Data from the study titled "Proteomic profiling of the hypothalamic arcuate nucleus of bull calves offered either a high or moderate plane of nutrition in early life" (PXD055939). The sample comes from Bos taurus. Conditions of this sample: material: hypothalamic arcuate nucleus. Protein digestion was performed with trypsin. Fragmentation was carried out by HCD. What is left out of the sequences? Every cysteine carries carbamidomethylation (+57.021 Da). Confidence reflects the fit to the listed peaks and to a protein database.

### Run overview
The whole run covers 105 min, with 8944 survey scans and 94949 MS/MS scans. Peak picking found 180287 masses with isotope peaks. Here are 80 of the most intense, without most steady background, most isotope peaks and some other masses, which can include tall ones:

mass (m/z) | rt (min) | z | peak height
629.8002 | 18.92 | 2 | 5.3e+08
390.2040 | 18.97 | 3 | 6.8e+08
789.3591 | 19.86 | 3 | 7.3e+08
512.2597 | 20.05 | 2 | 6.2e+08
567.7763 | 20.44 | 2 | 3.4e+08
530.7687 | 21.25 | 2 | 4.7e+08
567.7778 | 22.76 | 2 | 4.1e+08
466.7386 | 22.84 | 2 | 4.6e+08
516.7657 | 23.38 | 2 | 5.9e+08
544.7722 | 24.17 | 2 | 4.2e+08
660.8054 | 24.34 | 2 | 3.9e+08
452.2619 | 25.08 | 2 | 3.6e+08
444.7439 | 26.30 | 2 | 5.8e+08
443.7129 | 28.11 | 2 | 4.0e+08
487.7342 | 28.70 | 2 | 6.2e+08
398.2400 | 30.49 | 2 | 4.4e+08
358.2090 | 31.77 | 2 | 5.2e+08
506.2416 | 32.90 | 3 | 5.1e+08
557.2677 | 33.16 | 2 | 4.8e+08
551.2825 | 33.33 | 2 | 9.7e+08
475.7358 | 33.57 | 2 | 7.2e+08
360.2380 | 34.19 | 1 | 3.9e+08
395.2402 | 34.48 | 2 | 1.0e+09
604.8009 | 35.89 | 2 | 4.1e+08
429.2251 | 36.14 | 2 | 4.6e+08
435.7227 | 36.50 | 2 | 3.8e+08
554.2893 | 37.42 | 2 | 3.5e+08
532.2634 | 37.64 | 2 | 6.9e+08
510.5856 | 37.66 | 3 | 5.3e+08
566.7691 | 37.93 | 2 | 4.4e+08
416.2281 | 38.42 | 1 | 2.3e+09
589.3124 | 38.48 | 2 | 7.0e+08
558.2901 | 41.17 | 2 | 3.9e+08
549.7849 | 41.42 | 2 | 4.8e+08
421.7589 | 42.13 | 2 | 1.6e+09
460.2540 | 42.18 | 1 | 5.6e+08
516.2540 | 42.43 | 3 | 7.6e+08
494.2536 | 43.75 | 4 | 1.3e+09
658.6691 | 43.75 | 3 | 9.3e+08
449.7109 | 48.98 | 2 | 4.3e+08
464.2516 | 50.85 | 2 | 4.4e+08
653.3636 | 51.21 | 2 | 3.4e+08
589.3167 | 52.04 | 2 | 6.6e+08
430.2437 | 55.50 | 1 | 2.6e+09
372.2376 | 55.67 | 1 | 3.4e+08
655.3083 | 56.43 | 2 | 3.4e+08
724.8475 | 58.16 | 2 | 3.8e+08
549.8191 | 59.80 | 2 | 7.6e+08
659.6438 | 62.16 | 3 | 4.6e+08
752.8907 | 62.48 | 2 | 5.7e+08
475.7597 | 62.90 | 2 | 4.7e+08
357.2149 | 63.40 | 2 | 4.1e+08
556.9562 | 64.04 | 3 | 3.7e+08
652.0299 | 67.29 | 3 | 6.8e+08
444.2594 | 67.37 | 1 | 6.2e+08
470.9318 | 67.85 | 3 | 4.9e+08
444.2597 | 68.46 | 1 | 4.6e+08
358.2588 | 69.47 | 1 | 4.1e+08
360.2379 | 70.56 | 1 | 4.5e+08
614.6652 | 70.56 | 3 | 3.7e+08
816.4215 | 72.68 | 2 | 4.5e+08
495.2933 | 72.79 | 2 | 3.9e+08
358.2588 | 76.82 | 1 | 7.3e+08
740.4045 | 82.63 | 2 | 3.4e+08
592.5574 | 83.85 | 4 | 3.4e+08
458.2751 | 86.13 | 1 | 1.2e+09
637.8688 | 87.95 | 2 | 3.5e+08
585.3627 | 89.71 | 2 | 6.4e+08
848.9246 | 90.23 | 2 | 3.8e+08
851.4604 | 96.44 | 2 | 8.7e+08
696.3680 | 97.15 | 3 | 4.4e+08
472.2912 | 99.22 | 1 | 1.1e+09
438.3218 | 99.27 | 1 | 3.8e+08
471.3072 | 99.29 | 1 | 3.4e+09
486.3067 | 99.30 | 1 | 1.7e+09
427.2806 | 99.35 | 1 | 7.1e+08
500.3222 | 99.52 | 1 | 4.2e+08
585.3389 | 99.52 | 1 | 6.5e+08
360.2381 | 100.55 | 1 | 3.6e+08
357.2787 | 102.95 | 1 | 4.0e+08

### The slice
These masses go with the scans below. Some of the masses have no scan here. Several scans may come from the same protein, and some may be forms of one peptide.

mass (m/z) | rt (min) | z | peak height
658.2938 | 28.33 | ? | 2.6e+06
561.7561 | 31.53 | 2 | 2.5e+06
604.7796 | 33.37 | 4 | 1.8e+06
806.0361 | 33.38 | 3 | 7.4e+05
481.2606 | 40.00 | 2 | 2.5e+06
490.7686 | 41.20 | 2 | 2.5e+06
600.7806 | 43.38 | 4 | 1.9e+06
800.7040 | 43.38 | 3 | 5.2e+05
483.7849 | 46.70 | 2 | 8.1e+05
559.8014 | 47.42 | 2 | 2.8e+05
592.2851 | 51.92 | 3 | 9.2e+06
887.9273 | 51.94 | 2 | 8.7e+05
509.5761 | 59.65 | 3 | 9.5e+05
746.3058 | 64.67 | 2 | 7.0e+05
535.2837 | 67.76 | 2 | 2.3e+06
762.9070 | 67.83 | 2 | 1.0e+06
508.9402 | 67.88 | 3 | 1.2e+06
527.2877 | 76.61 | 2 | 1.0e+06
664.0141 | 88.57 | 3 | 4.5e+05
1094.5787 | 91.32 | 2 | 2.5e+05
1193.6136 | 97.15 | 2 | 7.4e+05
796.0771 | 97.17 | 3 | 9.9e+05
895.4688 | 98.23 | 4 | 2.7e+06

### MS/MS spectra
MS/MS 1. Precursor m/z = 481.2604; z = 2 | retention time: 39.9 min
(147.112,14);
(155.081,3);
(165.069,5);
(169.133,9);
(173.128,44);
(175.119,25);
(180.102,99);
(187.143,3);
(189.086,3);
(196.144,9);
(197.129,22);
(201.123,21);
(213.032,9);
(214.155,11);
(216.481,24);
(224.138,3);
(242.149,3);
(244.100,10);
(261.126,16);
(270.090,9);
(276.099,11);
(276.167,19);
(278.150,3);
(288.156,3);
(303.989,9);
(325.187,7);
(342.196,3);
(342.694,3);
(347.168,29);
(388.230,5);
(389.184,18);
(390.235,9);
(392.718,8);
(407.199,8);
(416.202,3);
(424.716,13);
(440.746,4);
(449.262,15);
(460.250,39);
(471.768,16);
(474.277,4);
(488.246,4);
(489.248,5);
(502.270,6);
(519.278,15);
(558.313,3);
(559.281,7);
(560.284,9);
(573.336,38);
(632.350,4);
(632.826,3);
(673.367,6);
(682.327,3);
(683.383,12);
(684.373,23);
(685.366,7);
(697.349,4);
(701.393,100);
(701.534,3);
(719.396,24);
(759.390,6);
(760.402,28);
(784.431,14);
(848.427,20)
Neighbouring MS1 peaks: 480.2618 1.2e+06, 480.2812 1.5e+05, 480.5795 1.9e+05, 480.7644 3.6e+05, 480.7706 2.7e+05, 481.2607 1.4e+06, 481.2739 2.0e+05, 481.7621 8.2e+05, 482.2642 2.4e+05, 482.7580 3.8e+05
Match: IM(+15.99)QLLGDR
ID confidence: near certain
Source protein: Amine oxidase [flavin-containing] A (MAOA, P21398)
Peak annotations:
175.119	y1+
197.129	b2-CH4SO+
261.126	b2+
325.187	b3-CH4SO+
342.196	y6-H2O++
347.168	y3+
389.184	b3+
392.718	y7-CH4SO++
416.202	y7-NH3++
424.716	y7++
449.262	precursor-CH4SO++
460.250	y4+
474.277	a4+
502.270	b4+
573.336	y5+
683.383	y6-H2O+
684.373	y6-NH3+
701.393	y6+
784.431	y7-CH4SO+
848.427	y7+

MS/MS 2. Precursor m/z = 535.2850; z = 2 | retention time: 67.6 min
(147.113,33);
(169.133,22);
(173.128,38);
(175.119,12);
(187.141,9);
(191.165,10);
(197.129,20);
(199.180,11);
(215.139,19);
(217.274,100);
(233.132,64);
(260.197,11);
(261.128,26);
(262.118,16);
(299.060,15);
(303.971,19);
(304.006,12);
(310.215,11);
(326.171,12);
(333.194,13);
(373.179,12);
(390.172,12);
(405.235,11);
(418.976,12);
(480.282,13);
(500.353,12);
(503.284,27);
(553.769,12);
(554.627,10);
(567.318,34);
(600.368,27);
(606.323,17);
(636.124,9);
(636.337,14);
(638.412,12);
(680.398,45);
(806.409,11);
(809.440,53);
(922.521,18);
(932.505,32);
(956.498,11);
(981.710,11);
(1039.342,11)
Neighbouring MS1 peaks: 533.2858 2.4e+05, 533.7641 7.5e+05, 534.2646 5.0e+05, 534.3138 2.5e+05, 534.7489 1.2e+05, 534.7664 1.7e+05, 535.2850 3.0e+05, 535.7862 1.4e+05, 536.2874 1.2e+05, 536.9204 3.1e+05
Match: M(+15.99)LELSGYLK
ID confidence: near certain
Source protein: Lambda-crystallin homolog (CRYL1, Q8SPX7)
Peak annotations:
147.113	y1+
197.129	b2-CH4SO+
233.132	a2+
260.197	y2+
261.128	b2+
326.171	b3-CH4SO+
390.172	b3+
480.282	y4+
503.284	precursor-CH4SO++
567.318	y5+
680.398	y6+
809.440	y7+
922.521	y8+

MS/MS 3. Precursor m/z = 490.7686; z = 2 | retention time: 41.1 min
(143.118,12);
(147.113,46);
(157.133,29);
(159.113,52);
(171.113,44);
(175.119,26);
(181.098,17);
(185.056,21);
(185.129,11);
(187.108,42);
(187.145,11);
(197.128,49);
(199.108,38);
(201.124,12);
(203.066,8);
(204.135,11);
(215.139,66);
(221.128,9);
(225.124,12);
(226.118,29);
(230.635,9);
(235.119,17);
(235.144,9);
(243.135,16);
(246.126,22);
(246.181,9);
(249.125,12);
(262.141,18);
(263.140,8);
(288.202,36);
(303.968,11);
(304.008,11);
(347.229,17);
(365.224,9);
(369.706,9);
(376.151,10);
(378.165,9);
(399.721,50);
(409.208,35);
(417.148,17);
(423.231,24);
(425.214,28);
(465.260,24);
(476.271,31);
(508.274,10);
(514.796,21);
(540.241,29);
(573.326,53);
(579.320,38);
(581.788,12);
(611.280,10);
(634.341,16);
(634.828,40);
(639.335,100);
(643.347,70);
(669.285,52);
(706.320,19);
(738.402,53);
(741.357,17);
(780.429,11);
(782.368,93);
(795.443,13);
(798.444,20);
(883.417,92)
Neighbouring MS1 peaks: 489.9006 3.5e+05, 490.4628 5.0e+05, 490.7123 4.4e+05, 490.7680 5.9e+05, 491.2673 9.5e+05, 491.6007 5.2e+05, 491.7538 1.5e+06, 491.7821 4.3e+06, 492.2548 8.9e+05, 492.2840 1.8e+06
Match: ELVYETVK
ID confidence: near certain
Source protein: Follitropin subunit beta (FSHB, P04837)
Peak annotations:
147.113	y1+
215.139	a2+
225.124	b2-H2O+
243.135	b2+
246.181	y2+
347.229	y3+
369.706	y6++
476.271	y4+
639.335	y5+
738.402	y6+

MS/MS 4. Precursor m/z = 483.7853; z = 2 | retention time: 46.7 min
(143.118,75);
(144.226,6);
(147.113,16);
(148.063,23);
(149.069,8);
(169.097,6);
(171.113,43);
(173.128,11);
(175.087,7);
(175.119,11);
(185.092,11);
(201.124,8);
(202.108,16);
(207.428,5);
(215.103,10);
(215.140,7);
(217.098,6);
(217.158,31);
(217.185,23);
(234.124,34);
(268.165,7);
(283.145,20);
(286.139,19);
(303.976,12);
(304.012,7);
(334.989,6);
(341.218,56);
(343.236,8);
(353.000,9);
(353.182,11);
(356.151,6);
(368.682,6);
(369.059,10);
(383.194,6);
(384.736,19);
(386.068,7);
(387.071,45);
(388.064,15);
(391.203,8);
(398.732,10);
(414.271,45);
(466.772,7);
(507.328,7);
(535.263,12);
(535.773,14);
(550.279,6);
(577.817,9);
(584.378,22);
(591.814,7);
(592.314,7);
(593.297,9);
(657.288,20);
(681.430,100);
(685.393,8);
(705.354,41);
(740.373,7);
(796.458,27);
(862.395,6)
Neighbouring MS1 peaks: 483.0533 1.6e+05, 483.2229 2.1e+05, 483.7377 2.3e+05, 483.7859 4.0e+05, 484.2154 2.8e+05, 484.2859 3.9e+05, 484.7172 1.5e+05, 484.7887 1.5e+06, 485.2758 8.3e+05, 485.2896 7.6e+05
Match: AVDPGLPAVK
ID confidence: near certain
Source protein: Cilia- and flagella-associated protein 53 (MBD1, A0AAA9SCN9)
Peak annotations:
143.118	a2+
147.113	y1+
169.097	internal PA
171.113	b2+
215.103	internal VD
268.165	internal PGL
286.139	b3+
341.218	y7++
383.194	b4+
398.732	y8++
414.271	y4+
584.378	y6+
681.430	y7+
796.458	y8+

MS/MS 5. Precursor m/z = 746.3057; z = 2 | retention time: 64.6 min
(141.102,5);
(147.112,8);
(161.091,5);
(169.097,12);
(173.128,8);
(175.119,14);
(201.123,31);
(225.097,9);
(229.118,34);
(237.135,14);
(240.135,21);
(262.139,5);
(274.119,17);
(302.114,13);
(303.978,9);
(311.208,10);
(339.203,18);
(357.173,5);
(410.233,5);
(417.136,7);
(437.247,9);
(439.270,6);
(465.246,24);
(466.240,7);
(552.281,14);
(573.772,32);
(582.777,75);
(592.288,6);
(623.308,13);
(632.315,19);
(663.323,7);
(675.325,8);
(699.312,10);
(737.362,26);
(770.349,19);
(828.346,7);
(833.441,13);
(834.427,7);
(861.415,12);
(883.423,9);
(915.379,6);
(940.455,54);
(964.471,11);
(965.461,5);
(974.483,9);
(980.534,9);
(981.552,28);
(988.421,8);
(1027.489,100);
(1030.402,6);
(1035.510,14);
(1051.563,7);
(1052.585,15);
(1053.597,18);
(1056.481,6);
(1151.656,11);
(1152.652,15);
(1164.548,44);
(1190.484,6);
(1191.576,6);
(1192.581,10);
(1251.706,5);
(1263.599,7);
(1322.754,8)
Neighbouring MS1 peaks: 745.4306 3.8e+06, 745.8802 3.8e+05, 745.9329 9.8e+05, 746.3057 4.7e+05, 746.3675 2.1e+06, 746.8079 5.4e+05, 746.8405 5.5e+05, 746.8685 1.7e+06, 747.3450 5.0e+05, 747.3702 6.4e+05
Match: DWDSPYSHDLDAA
ID confidence: toss-up
Source protein: 5'-3' exonuclease PLD3 (PLD3, Q2KJJ8), if the peptide is right
Peak annotations:
161.091	y2+
274.119	a2+
302.114	b2+
417.136	b3+
988.421	y9+
1190.484	y11+

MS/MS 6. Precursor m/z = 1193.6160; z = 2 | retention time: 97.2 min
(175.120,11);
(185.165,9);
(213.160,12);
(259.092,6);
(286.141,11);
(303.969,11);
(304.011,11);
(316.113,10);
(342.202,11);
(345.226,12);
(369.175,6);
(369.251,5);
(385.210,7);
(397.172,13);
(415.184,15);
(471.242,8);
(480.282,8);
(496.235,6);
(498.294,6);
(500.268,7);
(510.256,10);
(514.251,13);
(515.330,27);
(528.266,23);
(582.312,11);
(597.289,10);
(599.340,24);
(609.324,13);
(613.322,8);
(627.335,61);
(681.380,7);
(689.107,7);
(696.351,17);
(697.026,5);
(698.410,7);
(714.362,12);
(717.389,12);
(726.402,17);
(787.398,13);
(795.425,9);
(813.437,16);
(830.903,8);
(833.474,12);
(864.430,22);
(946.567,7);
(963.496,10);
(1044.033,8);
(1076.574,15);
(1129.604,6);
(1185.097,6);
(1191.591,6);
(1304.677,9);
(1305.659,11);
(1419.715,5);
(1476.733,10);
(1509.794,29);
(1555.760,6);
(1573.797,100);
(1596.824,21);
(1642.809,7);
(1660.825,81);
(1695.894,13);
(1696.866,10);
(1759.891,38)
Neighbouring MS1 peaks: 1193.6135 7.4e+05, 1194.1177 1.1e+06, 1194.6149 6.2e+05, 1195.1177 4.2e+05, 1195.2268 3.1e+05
Match: LVEEGVVSPGDLDLVM(+15.99)SDGLGLR
ID confidence: near certain
Source protein: Lambda-crystallin homolog (CRYL1, Q8SPX7)
Peak annotations:
175.120	y1+
185.165	a2+
213.160	b2+
259.092	internal EE
286.141	internal EGV
316.113	internal EEG
342.202	b3+
345.226	y3+
385.210	internal EGVV
415.184	internal VEEG
471.242	b4+
510.256	b5-H2O+
515.330	y5+
528.266	b5+
599.340	a6+
609.324	b6-H2O+
613.322	y6-NH3+
627.335	b6+
698.410	a7+
717.389	y7+
726.402	b7+
787.398	y15++
795.425	b8-H2O+
813.437	b8+
830.903	y16++
864.430	y8+
963.496	y9+
1076.574	y10+
1185.097	precursor-NH3++
1191.591	y11+
1304.677	y12+
1419.715	y13+
1476.733	y14+
1509.794	y15-CH4SO+
1555.760	y15-H2O+
1573.797	y15+
1596.824	y16-CH4SO+
1642.809	y16-H2O+
1660.825	y16+
1695.894	y17-CH4SO+
1759.891	y17+

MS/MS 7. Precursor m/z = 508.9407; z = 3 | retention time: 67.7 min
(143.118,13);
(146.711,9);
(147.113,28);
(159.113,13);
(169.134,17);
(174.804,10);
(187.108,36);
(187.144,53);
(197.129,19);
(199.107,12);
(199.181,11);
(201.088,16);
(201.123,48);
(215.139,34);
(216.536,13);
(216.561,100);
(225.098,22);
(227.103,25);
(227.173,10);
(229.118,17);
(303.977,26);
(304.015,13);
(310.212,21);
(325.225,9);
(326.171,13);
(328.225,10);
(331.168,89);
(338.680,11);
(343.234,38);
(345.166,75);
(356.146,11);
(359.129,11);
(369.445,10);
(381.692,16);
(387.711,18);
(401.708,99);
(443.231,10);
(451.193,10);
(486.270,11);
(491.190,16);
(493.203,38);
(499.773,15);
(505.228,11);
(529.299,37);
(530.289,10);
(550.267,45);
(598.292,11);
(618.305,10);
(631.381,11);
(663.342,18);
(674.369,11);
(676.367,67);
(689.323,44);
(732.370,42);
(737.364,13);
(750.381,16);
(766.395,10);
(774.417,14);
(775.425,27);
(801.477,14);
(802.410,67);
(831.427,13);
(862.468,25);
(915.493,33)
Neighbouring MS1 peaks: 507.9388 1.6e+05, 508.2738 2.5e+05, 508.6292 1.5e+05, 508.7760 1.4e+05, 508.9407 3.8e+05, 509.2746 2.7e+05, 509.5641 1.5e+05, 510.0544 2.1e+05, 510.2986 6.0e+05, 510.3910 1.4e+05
Match: SHPEVISVFGEPVK
ID confidence: near certain
Source protein: Mitochondrial import inner membrane translocase subunit Tim21 (TIMM21, Q3SZV6)
Peak annotations:
147.113	y1+
225.098	b2+
325.225	y3-H2O+
326.171	internal PEV
343.234	y3+
451.193	b4+
529.299	y5+
550.267	b5+
663.342	b6+
676.367	y6+
732.370	b7-H2O+
750.381	b7+
862.468	y8+

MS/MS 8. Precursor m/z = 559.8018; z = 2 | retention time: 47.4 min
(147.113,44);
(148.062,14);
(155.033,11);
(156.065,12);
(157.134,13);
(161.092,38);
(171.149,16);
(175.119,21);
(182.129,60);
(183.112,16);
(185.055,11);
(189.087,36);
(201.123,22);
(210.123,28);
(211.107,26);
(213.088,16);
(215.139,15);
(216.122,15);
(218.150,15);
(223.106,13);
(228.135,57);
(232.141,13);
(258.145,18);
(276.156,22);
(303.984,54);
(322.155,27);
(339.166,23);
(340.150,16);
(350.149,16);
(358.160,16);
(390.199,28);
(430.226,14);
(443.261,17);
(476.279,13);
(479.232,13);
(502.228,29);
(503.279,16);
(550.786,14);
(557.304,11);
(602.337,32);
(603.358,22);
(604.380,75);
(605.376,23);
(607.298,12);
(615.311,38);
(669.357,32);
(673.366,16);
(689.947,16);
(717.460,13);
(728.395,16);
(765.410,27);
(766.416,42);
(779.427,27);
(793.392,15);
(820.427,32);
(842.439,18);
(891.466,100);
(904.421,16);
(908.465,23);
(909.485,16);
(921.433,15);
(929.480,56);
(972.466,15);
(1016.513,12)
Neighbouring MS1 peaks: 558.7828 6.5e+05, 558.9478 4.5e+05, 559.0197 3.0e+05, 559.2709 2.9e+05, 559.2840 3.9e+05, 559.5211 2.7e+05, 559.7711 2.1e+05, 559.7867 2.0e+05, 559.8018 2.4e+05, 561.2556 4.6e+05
Match: VQAFAEQLGR
ID confidence: near certain
Source protein: Probable D-lactate dehydrogenase, mitochondrial (LDHD, A0AAA9SMC1)
Peak annotations:
175.119	y1+
210.123	b2-H2O+
211.107	b2-NH3+
228.135	b2+
232.141	y2+
550.786	precursor-H2O++
602.337	y5+
673.366	y6+
820.427	y7+
891.466	y8+

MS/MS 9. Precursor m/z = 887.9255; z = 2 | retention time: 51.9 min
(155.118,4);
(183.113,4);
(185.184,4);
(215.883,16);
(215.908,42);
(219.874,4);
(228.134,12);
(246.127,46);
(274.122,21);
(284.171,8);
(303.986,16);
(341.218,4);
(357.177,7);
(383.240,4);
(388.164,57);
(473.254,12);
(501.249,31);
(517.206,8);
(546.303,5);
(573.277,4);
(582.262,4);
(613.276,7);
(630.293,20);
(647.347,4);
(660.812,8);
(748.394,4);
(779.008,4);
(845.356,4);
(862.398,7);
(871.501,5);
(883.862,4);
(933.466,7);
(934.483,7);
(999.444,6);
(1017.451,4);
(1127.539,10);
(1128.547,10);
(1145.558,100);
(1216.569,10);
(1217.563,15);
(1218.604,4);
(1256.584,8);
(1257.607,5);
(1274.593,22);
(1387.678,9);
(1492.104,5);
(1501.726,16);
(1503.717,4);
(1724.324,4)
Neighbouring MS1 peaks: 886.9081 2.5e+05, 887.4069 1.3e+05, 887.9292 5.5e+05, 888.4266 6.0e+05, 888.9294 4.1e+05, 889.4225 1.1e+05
Match: CINLEPDNATTYVHK
ID confidence: near certain
Source protein: Mitochondrial import receptor subunit TOM70 (TOMM70, Q08E34)
Peak annotations:
228.134	internal IN
246.127	a2+
274.122	b2+
284.171	y2+
341.218	internal INL
357.177	internal NLE
383.240	y3+
388.164	b3+
473.254	a4+
501.249	b4+
546.303	y4+
573.277	y10++
630.293	b5+
647.347	y5+
748.394	y6+
933.466	y8+
1127.539	y10-H2O+
1128.547	y10-NH3+
1145.558	y10+
1256.584	y11-H2O+
1274.593	y11+
1387.678	y12+
1501.726	y13+

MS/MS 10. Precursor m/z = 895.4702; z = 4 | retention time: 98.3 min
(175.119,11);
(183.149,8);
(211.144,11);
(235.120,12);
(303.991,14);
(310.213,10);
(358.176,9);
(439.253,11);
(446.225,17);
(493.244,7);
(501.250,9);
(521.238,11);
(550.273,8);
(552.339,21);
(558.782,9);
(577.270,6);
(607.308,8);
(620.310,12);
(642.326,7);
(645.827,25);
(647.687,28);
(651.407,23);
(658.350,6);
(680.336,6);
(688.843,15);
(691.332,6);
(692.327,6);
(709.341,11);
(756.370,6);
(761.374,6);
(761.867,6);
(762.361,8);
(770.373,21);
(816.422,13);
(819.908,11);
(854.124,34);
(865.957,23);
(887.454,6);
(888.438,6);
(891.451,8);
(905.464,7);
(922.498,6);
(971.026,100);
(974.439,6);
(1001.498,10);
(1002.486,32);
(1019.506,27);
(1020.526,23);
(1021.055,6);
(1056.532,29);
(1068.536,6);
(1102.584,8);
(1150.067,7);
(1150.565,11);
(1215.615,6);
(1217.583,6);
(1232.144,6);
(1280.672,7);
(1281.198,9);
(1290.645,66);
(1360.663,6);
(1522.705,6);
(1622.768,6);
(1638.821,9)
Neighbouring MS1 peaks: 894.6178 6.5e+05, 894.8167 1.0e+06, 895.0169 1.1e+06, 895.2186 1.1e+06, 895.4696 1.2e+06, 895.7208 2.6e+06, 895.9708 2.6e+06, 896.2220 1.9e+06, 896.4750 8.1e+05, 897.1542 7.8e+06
Match: QCLVAHPVNPPYYVPLVELVPHPETAPATVDR
ID confidence: near certain
Source protein: Lambda-crystallin homolog (CRYL1, Q8SPX7)
Peak annotations:
175.119	y1+
183.149	internal PL-CO
211.144	internal PL
235.120	internal HP
310.213	internal VPL
358.176	internal PPY
439.253	internal PLVE
501.250	b4+
521.238	internal PPYY
550.273	b10-NH3++
552.339	internal PLVEL
558.782	b10++
607.308	b11++
620.310	internal PPYYV
645.827	y12++
647.687	y18+++
651.407	internal PLVELV
658.350	y6+
680.336	b12-NH3++
688.843	b12++
691.332	b6-H2O+
692.327	b6-NH3+
709.341	b6+
761.374	b13-H2O++
761.867	b13-NH3++
770.373	b13++
816.422	y15++
819.908	b14++
854.124	y23+++
865.957	y16++
887.454	b8-H2O+
888.438	b8-NH3+
905.464	b8+
922.498	y17++
971.026	y18++
1001.498	b9-H2O+
1002.486	b9-NH3+
1019.506	b9+
1056.532	y10+
1232.144	y22++
1280.672	y23++
1290.645	y12+
1522.705	b13-NH3+
1638.821	b14+

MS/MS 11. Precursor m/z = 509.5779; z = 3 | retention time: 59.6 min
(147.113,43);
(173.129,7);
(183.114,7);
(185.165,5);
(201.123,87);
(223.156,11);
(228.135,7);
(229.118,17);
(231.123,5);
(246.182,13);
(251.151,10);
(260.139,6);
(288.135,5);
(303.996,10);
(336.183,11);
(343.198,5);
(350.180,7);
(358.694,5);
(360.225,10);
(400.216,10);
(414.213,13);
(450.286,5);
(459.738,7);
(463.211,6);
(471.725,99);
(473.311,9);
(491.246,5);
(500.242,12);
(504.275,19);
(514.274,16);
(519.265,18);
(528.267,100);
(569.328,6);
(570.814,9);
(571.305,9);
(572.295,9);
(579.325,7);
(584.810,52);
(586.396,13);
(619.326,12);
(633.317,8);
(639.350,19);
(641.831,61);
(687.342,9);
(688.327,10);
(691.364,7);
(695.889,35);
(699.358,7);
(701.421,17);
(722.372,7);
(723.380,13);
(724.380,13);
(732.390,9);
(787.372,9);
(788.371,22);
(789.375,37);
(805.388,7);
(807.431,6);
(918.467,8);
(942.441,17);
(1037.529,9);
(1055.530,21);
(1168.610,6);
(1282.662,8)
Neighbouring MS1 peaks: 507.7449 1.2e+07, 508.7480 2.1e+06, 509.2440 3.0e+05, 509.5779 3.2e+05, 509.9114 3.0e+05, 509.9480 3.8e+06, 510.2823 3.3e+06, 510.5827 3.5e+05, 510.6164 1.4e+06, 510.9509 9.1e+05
Match: no peptide assigned
Some peaks fit a peptide that may have been co-isolated: HLREYQDLLNVK, charge 3, m/z 509.95; its peaks: y1+ 147.113, y2+ 246.182, b2+ 251.151, y3+ 360.225, y4+ 473.311, y5+ 586.396, b5+ 699.358, y6+ 701.421, b7+ 942.441, b8+ 1055.530, b9+ 1168.610, b10+ 1282.662

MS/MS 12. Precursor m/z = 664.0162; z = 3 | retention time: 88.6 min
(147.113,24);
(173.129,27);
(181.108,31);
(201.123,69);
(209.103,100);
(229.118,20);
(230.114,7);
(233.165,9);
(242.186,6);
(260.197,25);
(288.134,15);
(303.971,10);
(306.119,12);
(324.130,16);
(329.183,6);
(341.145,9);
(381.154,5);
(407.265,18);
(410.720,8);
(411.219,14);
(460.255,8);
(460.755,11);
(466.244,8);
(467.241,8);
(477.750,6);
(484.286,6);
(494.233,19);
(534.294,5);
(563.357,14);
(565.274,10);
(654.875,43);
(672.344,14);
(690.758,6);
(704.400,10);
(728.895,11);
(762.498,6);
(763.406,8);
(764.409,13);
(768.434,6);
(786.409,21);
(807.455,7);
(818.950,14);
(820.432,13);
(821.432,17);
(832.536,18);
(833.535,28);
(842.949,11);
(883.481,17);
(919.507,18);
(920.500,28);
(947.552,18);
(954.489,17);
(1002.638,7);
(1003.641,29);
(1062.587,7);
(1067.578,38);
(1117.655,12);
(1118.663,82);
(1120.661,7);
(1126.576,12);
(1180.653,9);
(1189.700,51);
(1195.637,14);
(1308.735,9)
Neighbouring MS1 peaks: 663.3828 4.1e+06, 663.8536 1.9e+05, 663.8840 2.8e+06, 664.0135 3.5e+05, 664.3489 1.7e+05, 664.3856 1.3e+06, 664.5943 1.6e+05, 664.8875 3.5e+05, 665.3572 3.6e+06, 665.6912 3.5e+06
Match: GTFLDLGDSHPVLYQSLK
ID confidence: very likely
Source protein: Ubiquitin-protein ligase E3A (UBE3A, A4IFN7)
Peak annotations:
147.113	y1+
242.186	y2-H2O+
260.197	y2+
288.134	b3-H2O+
534.294	y9-NH3++
672.344	y12++
728.895	y13++
786.409	y14++
842.949	y15++
947.552	y8+
1067.578	y9-NH3+
Likely also present: HADGIAVVGVFLK, charge 2, m/z 663.38; its peaks: b2+ 209.103, b3+ 324.130, b4+ 381.154, y3+ 407.265, b5+ 494.233, y5+ 563.357, b6+ 565.274, b8+ 763.406, b9+ 820.432, y10+ 1002.638, y11+ 1117.655

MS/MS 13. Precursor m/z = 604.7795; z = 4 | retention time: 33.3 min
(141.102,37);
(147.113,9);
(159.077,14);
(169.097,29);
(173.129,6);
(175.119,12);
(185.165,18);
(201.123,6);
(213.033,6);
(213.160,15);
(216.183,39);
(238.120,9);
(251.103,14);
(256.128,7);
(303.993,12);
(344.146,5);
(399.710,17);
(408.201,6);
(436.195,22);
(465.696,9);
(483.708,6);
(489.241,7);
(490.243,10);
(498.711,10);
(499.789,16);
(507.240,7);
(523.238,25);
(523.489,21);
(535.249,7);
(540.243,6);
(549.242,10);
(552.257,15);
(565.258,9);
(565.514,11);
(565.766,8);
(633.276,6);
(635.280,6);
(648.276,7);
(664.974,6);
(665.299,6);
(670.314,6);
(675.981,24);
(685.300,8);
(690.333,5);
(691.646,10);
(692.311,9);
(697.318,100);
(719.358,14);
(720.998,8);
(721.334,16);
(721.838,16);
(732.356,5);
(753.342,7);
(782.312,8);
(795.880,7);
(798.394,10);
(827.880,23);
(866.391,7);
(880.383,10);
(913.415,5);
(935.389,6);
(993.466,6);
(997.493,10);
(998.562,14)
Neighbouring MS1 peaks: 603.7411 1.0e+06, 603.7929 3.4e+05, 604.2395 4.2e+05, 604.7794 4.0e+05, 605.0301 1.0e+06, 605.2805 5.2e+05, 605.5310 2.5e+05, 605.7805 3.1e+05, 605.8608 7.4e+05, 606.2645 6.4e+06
Match: ASPAPGSGHPDGPGTHLEM(+15.99)NSLDR
ID confidence: very likely
Source protein: Mitochondrial import receptor subunit TOM70 (TOMM70, Q08E34)
Peak annotations:
159.077	b2+
175.119	y1+
238.120	b3-H2O+
256.128	b3+
436.195	internal PGSGH
552.257	y15+++
565.766	y9++
664.974	y19+++
697.318	y20+++
720.998	y21+++
721.334	y21+++ isotope
721.838	y13++
753.342	y22+++
795.880	y15-CH4SO++
827.880	y15++
880.383	y7+
993.466	y8+

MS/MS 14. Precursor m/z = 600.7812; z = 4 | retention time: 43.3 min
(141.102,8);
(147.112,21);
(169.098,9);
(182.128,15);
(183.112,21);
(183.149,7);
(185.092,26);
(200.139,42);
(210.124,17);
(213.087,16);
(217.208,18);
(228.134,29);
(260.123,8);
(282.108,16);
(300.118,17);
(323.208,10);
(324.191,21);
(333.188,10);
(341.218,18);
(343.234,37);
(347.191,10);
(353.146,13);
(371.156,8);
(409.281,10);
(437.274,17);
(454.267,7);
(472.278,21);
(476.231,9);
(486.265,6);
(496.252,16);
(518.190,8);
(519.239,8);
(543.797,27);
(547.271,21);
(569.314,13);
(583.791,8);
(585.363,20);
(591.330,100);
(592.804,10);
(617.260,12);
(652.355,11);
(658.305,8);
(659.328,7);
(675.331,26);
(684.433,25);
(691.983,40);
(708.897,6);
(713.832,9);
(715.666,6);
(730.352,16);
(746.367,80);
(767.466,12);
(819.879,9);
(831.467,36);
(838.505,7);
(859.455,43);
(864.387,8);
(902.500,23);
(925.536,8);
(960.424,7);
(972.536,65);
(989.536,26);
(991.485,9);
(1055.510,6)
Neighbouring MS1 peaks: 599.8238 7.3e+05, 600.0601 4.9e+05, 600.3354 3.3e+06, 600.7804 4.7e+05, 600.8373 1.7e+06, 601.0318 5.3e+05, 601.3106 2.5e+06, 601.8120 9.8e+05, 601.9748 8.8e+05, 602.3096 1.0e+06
Compared with scan 13, the neutral mass is about 15.99 Da lighter. Moved by the same mass, divided by the ion's charge: scan 13's y7+ to 864.387, y13++ to 713.832, y15++ to 819.879, y20+++ to 691.983, y21+++ to 715.666.
Match: ASPAPGSGHPDGPGTHLEMNSLDR
ID confidence: very likely
Source protein: Mitochondrial import receptor subunit TOM70 (TOMM70, Q08E34)
Peak annotations:
228.134	a3+
476.231	y13+++
691.983	y20+++
713.832	y13++
715.666	y21+++
819.879	y15++
864.387	y7+
960.424	y18++
Likely also present: QVLLAQAEAEK, charge 2, m/z 600.34; its peaks: y1+ 147.112, b3+ 341.218, y3+ 347.191, y5+ 547.271, y6+ 675.331, y7+ 746.367, y8+ 859.455, y9+ 972.536

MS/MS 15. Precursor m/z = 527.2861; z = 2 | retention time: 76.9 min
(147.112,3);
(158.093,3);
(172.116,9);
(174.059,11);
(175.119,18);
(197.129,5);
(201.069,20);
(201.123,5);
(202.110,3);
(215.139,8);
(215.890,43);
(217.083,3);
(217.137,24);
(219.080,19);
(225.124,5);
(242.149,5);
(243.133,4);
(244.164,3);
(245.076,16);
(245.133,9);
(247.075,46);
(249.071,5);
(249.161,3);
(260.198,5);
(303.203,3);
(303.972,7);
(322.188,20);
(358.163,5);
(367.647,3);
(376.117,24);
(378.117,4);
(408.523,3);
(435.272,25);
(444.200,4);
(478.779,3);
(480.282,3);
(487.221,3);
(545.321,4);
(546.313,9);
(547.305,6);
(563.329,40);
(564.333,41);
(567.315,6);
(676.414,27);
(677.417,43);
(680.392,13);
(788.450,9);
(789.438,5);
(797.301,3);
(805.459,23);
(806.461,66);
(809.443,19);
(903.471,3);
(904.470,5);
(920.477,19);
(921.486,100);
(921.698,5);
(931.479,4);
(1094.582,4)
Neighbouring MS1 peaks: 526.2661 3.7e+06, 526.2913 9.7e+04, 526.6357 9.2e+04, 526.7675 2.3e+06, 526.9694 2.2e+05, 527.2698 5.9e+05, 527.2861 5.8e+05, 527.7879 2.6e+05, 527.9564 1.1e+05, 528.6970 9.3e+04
Compared with scan 2, the neutral mass is about 16.00 Da lighter. Shared peaks include scan 2's y1+, y2+, y4+, y5+, y6+ and y7+. Shifted by that mass: scan 2's b2+ to 245.133.
Match: MLELSGYLK
ID confidence: very likely
Source protein: Lambda-crystallin homolog (CRYL1, Q8SPX7)
Peak annotations:
147.112	y1+
217.137	a2+
245.133	b2+
260.198	y2+
480.282	y4+
567.315	y5+
680.392	y6+
809.443	y7+
Likely also present: MDELQLFR, charge 2, m/z 526.27; its peaks: y1+ 175.119, b2+ 247.075, y2+ 322.188, b3+ 376.117, y3+ 435.272, y4+ 563.329, y5+ 676.414, y6+ 805.459

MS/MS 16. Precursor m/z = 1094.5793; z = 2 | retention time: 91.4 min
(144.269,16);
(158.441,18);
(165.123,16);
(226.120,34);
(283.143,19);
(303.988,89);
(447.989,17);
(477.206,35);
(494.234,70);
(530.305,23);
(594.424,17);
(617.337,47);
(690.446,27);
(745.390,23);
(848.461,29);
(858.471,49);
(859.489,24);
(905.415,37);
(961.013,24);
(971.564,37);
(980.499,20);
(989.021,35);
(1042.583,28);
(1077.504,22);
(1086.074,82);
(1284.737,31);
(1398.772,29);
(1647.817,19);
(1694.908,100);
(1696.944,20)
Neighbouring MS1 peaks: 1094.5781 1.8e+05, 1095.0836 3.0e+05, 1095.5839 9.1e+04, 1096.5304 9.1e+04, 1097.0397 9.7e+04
Match: PNGPQPQADLQALLQSGAQVR
ID confidence: near certain
Source protein: 5'-3' exonuclease PLD3 (PLD3, Q2KJJ8)
Peak annotations:
226.120	internal PQ
477.206	b5-NH3+
494.234	b5+
530.305	y5+
617.337	y6+
745.390	y7+
858.471	y8+
905.415	b9+
971.564	y9+
980.499	y19-NH3++
989.021	y19++
1042.583	y10+
1086.074	precursor-NH3++
1398.772	y13+
1694.908	y16+

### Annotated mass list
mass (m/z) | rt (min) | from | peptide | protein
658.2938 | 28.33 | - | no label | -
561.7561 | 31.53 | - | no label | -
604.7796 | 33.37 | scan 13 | ASPAPGSGHPDGPGTHLEM(+15.99)NSLDR | TOMM70
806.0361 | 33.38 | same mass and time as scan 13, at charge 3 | ASPAPGSGHPDGPGTHLEM(+15.99)NSLDR | TOMM70
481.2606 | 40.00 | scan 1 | IM(+15.99)QLLGDR | MAOA
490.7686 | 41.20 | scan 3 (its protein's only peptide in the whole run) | ELVYETVK | FSHB (rests on one peptide)
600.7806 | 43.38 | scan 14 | ASPAPGSGHPDGPGTHLEMNSLDR | TOMM70
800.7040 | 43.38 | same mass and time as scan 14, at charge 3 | ASPAPGSGHPDGPGTHLEMNSLDR | TOMM70
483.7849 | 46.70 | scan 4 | AVDPGLPAVK | MBD1
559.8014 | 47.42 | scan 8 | VQAFAEQLGR | LDHD
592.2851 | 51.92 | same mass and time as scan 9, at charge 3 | CINLEPDNATTYVHK | TOMM70
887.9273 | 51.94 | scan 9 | CINLEPDNATTYVHK | TOMM70
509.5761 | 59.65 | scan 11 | no label | -
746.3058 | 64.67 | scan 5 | DWDSPYSHDLDAA (uncertain) | PLD3, if the peptide is right
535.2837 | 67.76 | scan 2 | M(+15.99)LELSGYLK | CRYL1
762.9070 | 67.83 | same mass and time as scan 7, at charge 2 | SHPEVISVFGEPVK | TIMM21
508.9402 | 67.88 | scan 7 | SHPEVISVFGEPVK | TIMM21
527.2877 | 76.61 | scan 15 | MLELSGYLK | CRYL1
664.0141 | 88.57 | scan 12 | GTFLDLGDSHPVLYQSLK | UBE3A
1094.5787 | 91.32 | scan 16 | PNGPQPQADLQALLQSGAQVR | PLD3
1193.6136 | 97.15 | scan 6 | LVEEGVVSPGDLDLVM(+15.99)SDGLGLR | CRYL1
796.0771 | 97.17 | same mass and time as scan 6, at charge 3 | LVEEGVVSPGDLDLVM(+15.99)SDGLGLR | CRYL1
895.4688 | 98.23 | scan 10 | QCLVAHPVNPPYYVPLVELVPHPETAPATVDR | CRYL1

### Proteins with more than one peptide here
- Scans 2, 6, 10 and 15: 3 peptides of Lambda-crystallin homolog (CRYL1, Q8SPX7). These scans cover residues 58-66, 143-174 and 212-234 of its 321 residues.
- Scans 9, 13 and 14: 2 peptides of Mitochondrial import receptor subunit TOM70 (TOMM70, Q08E34). These scans cover residues 91-114 and 503-517 of its 609 residues.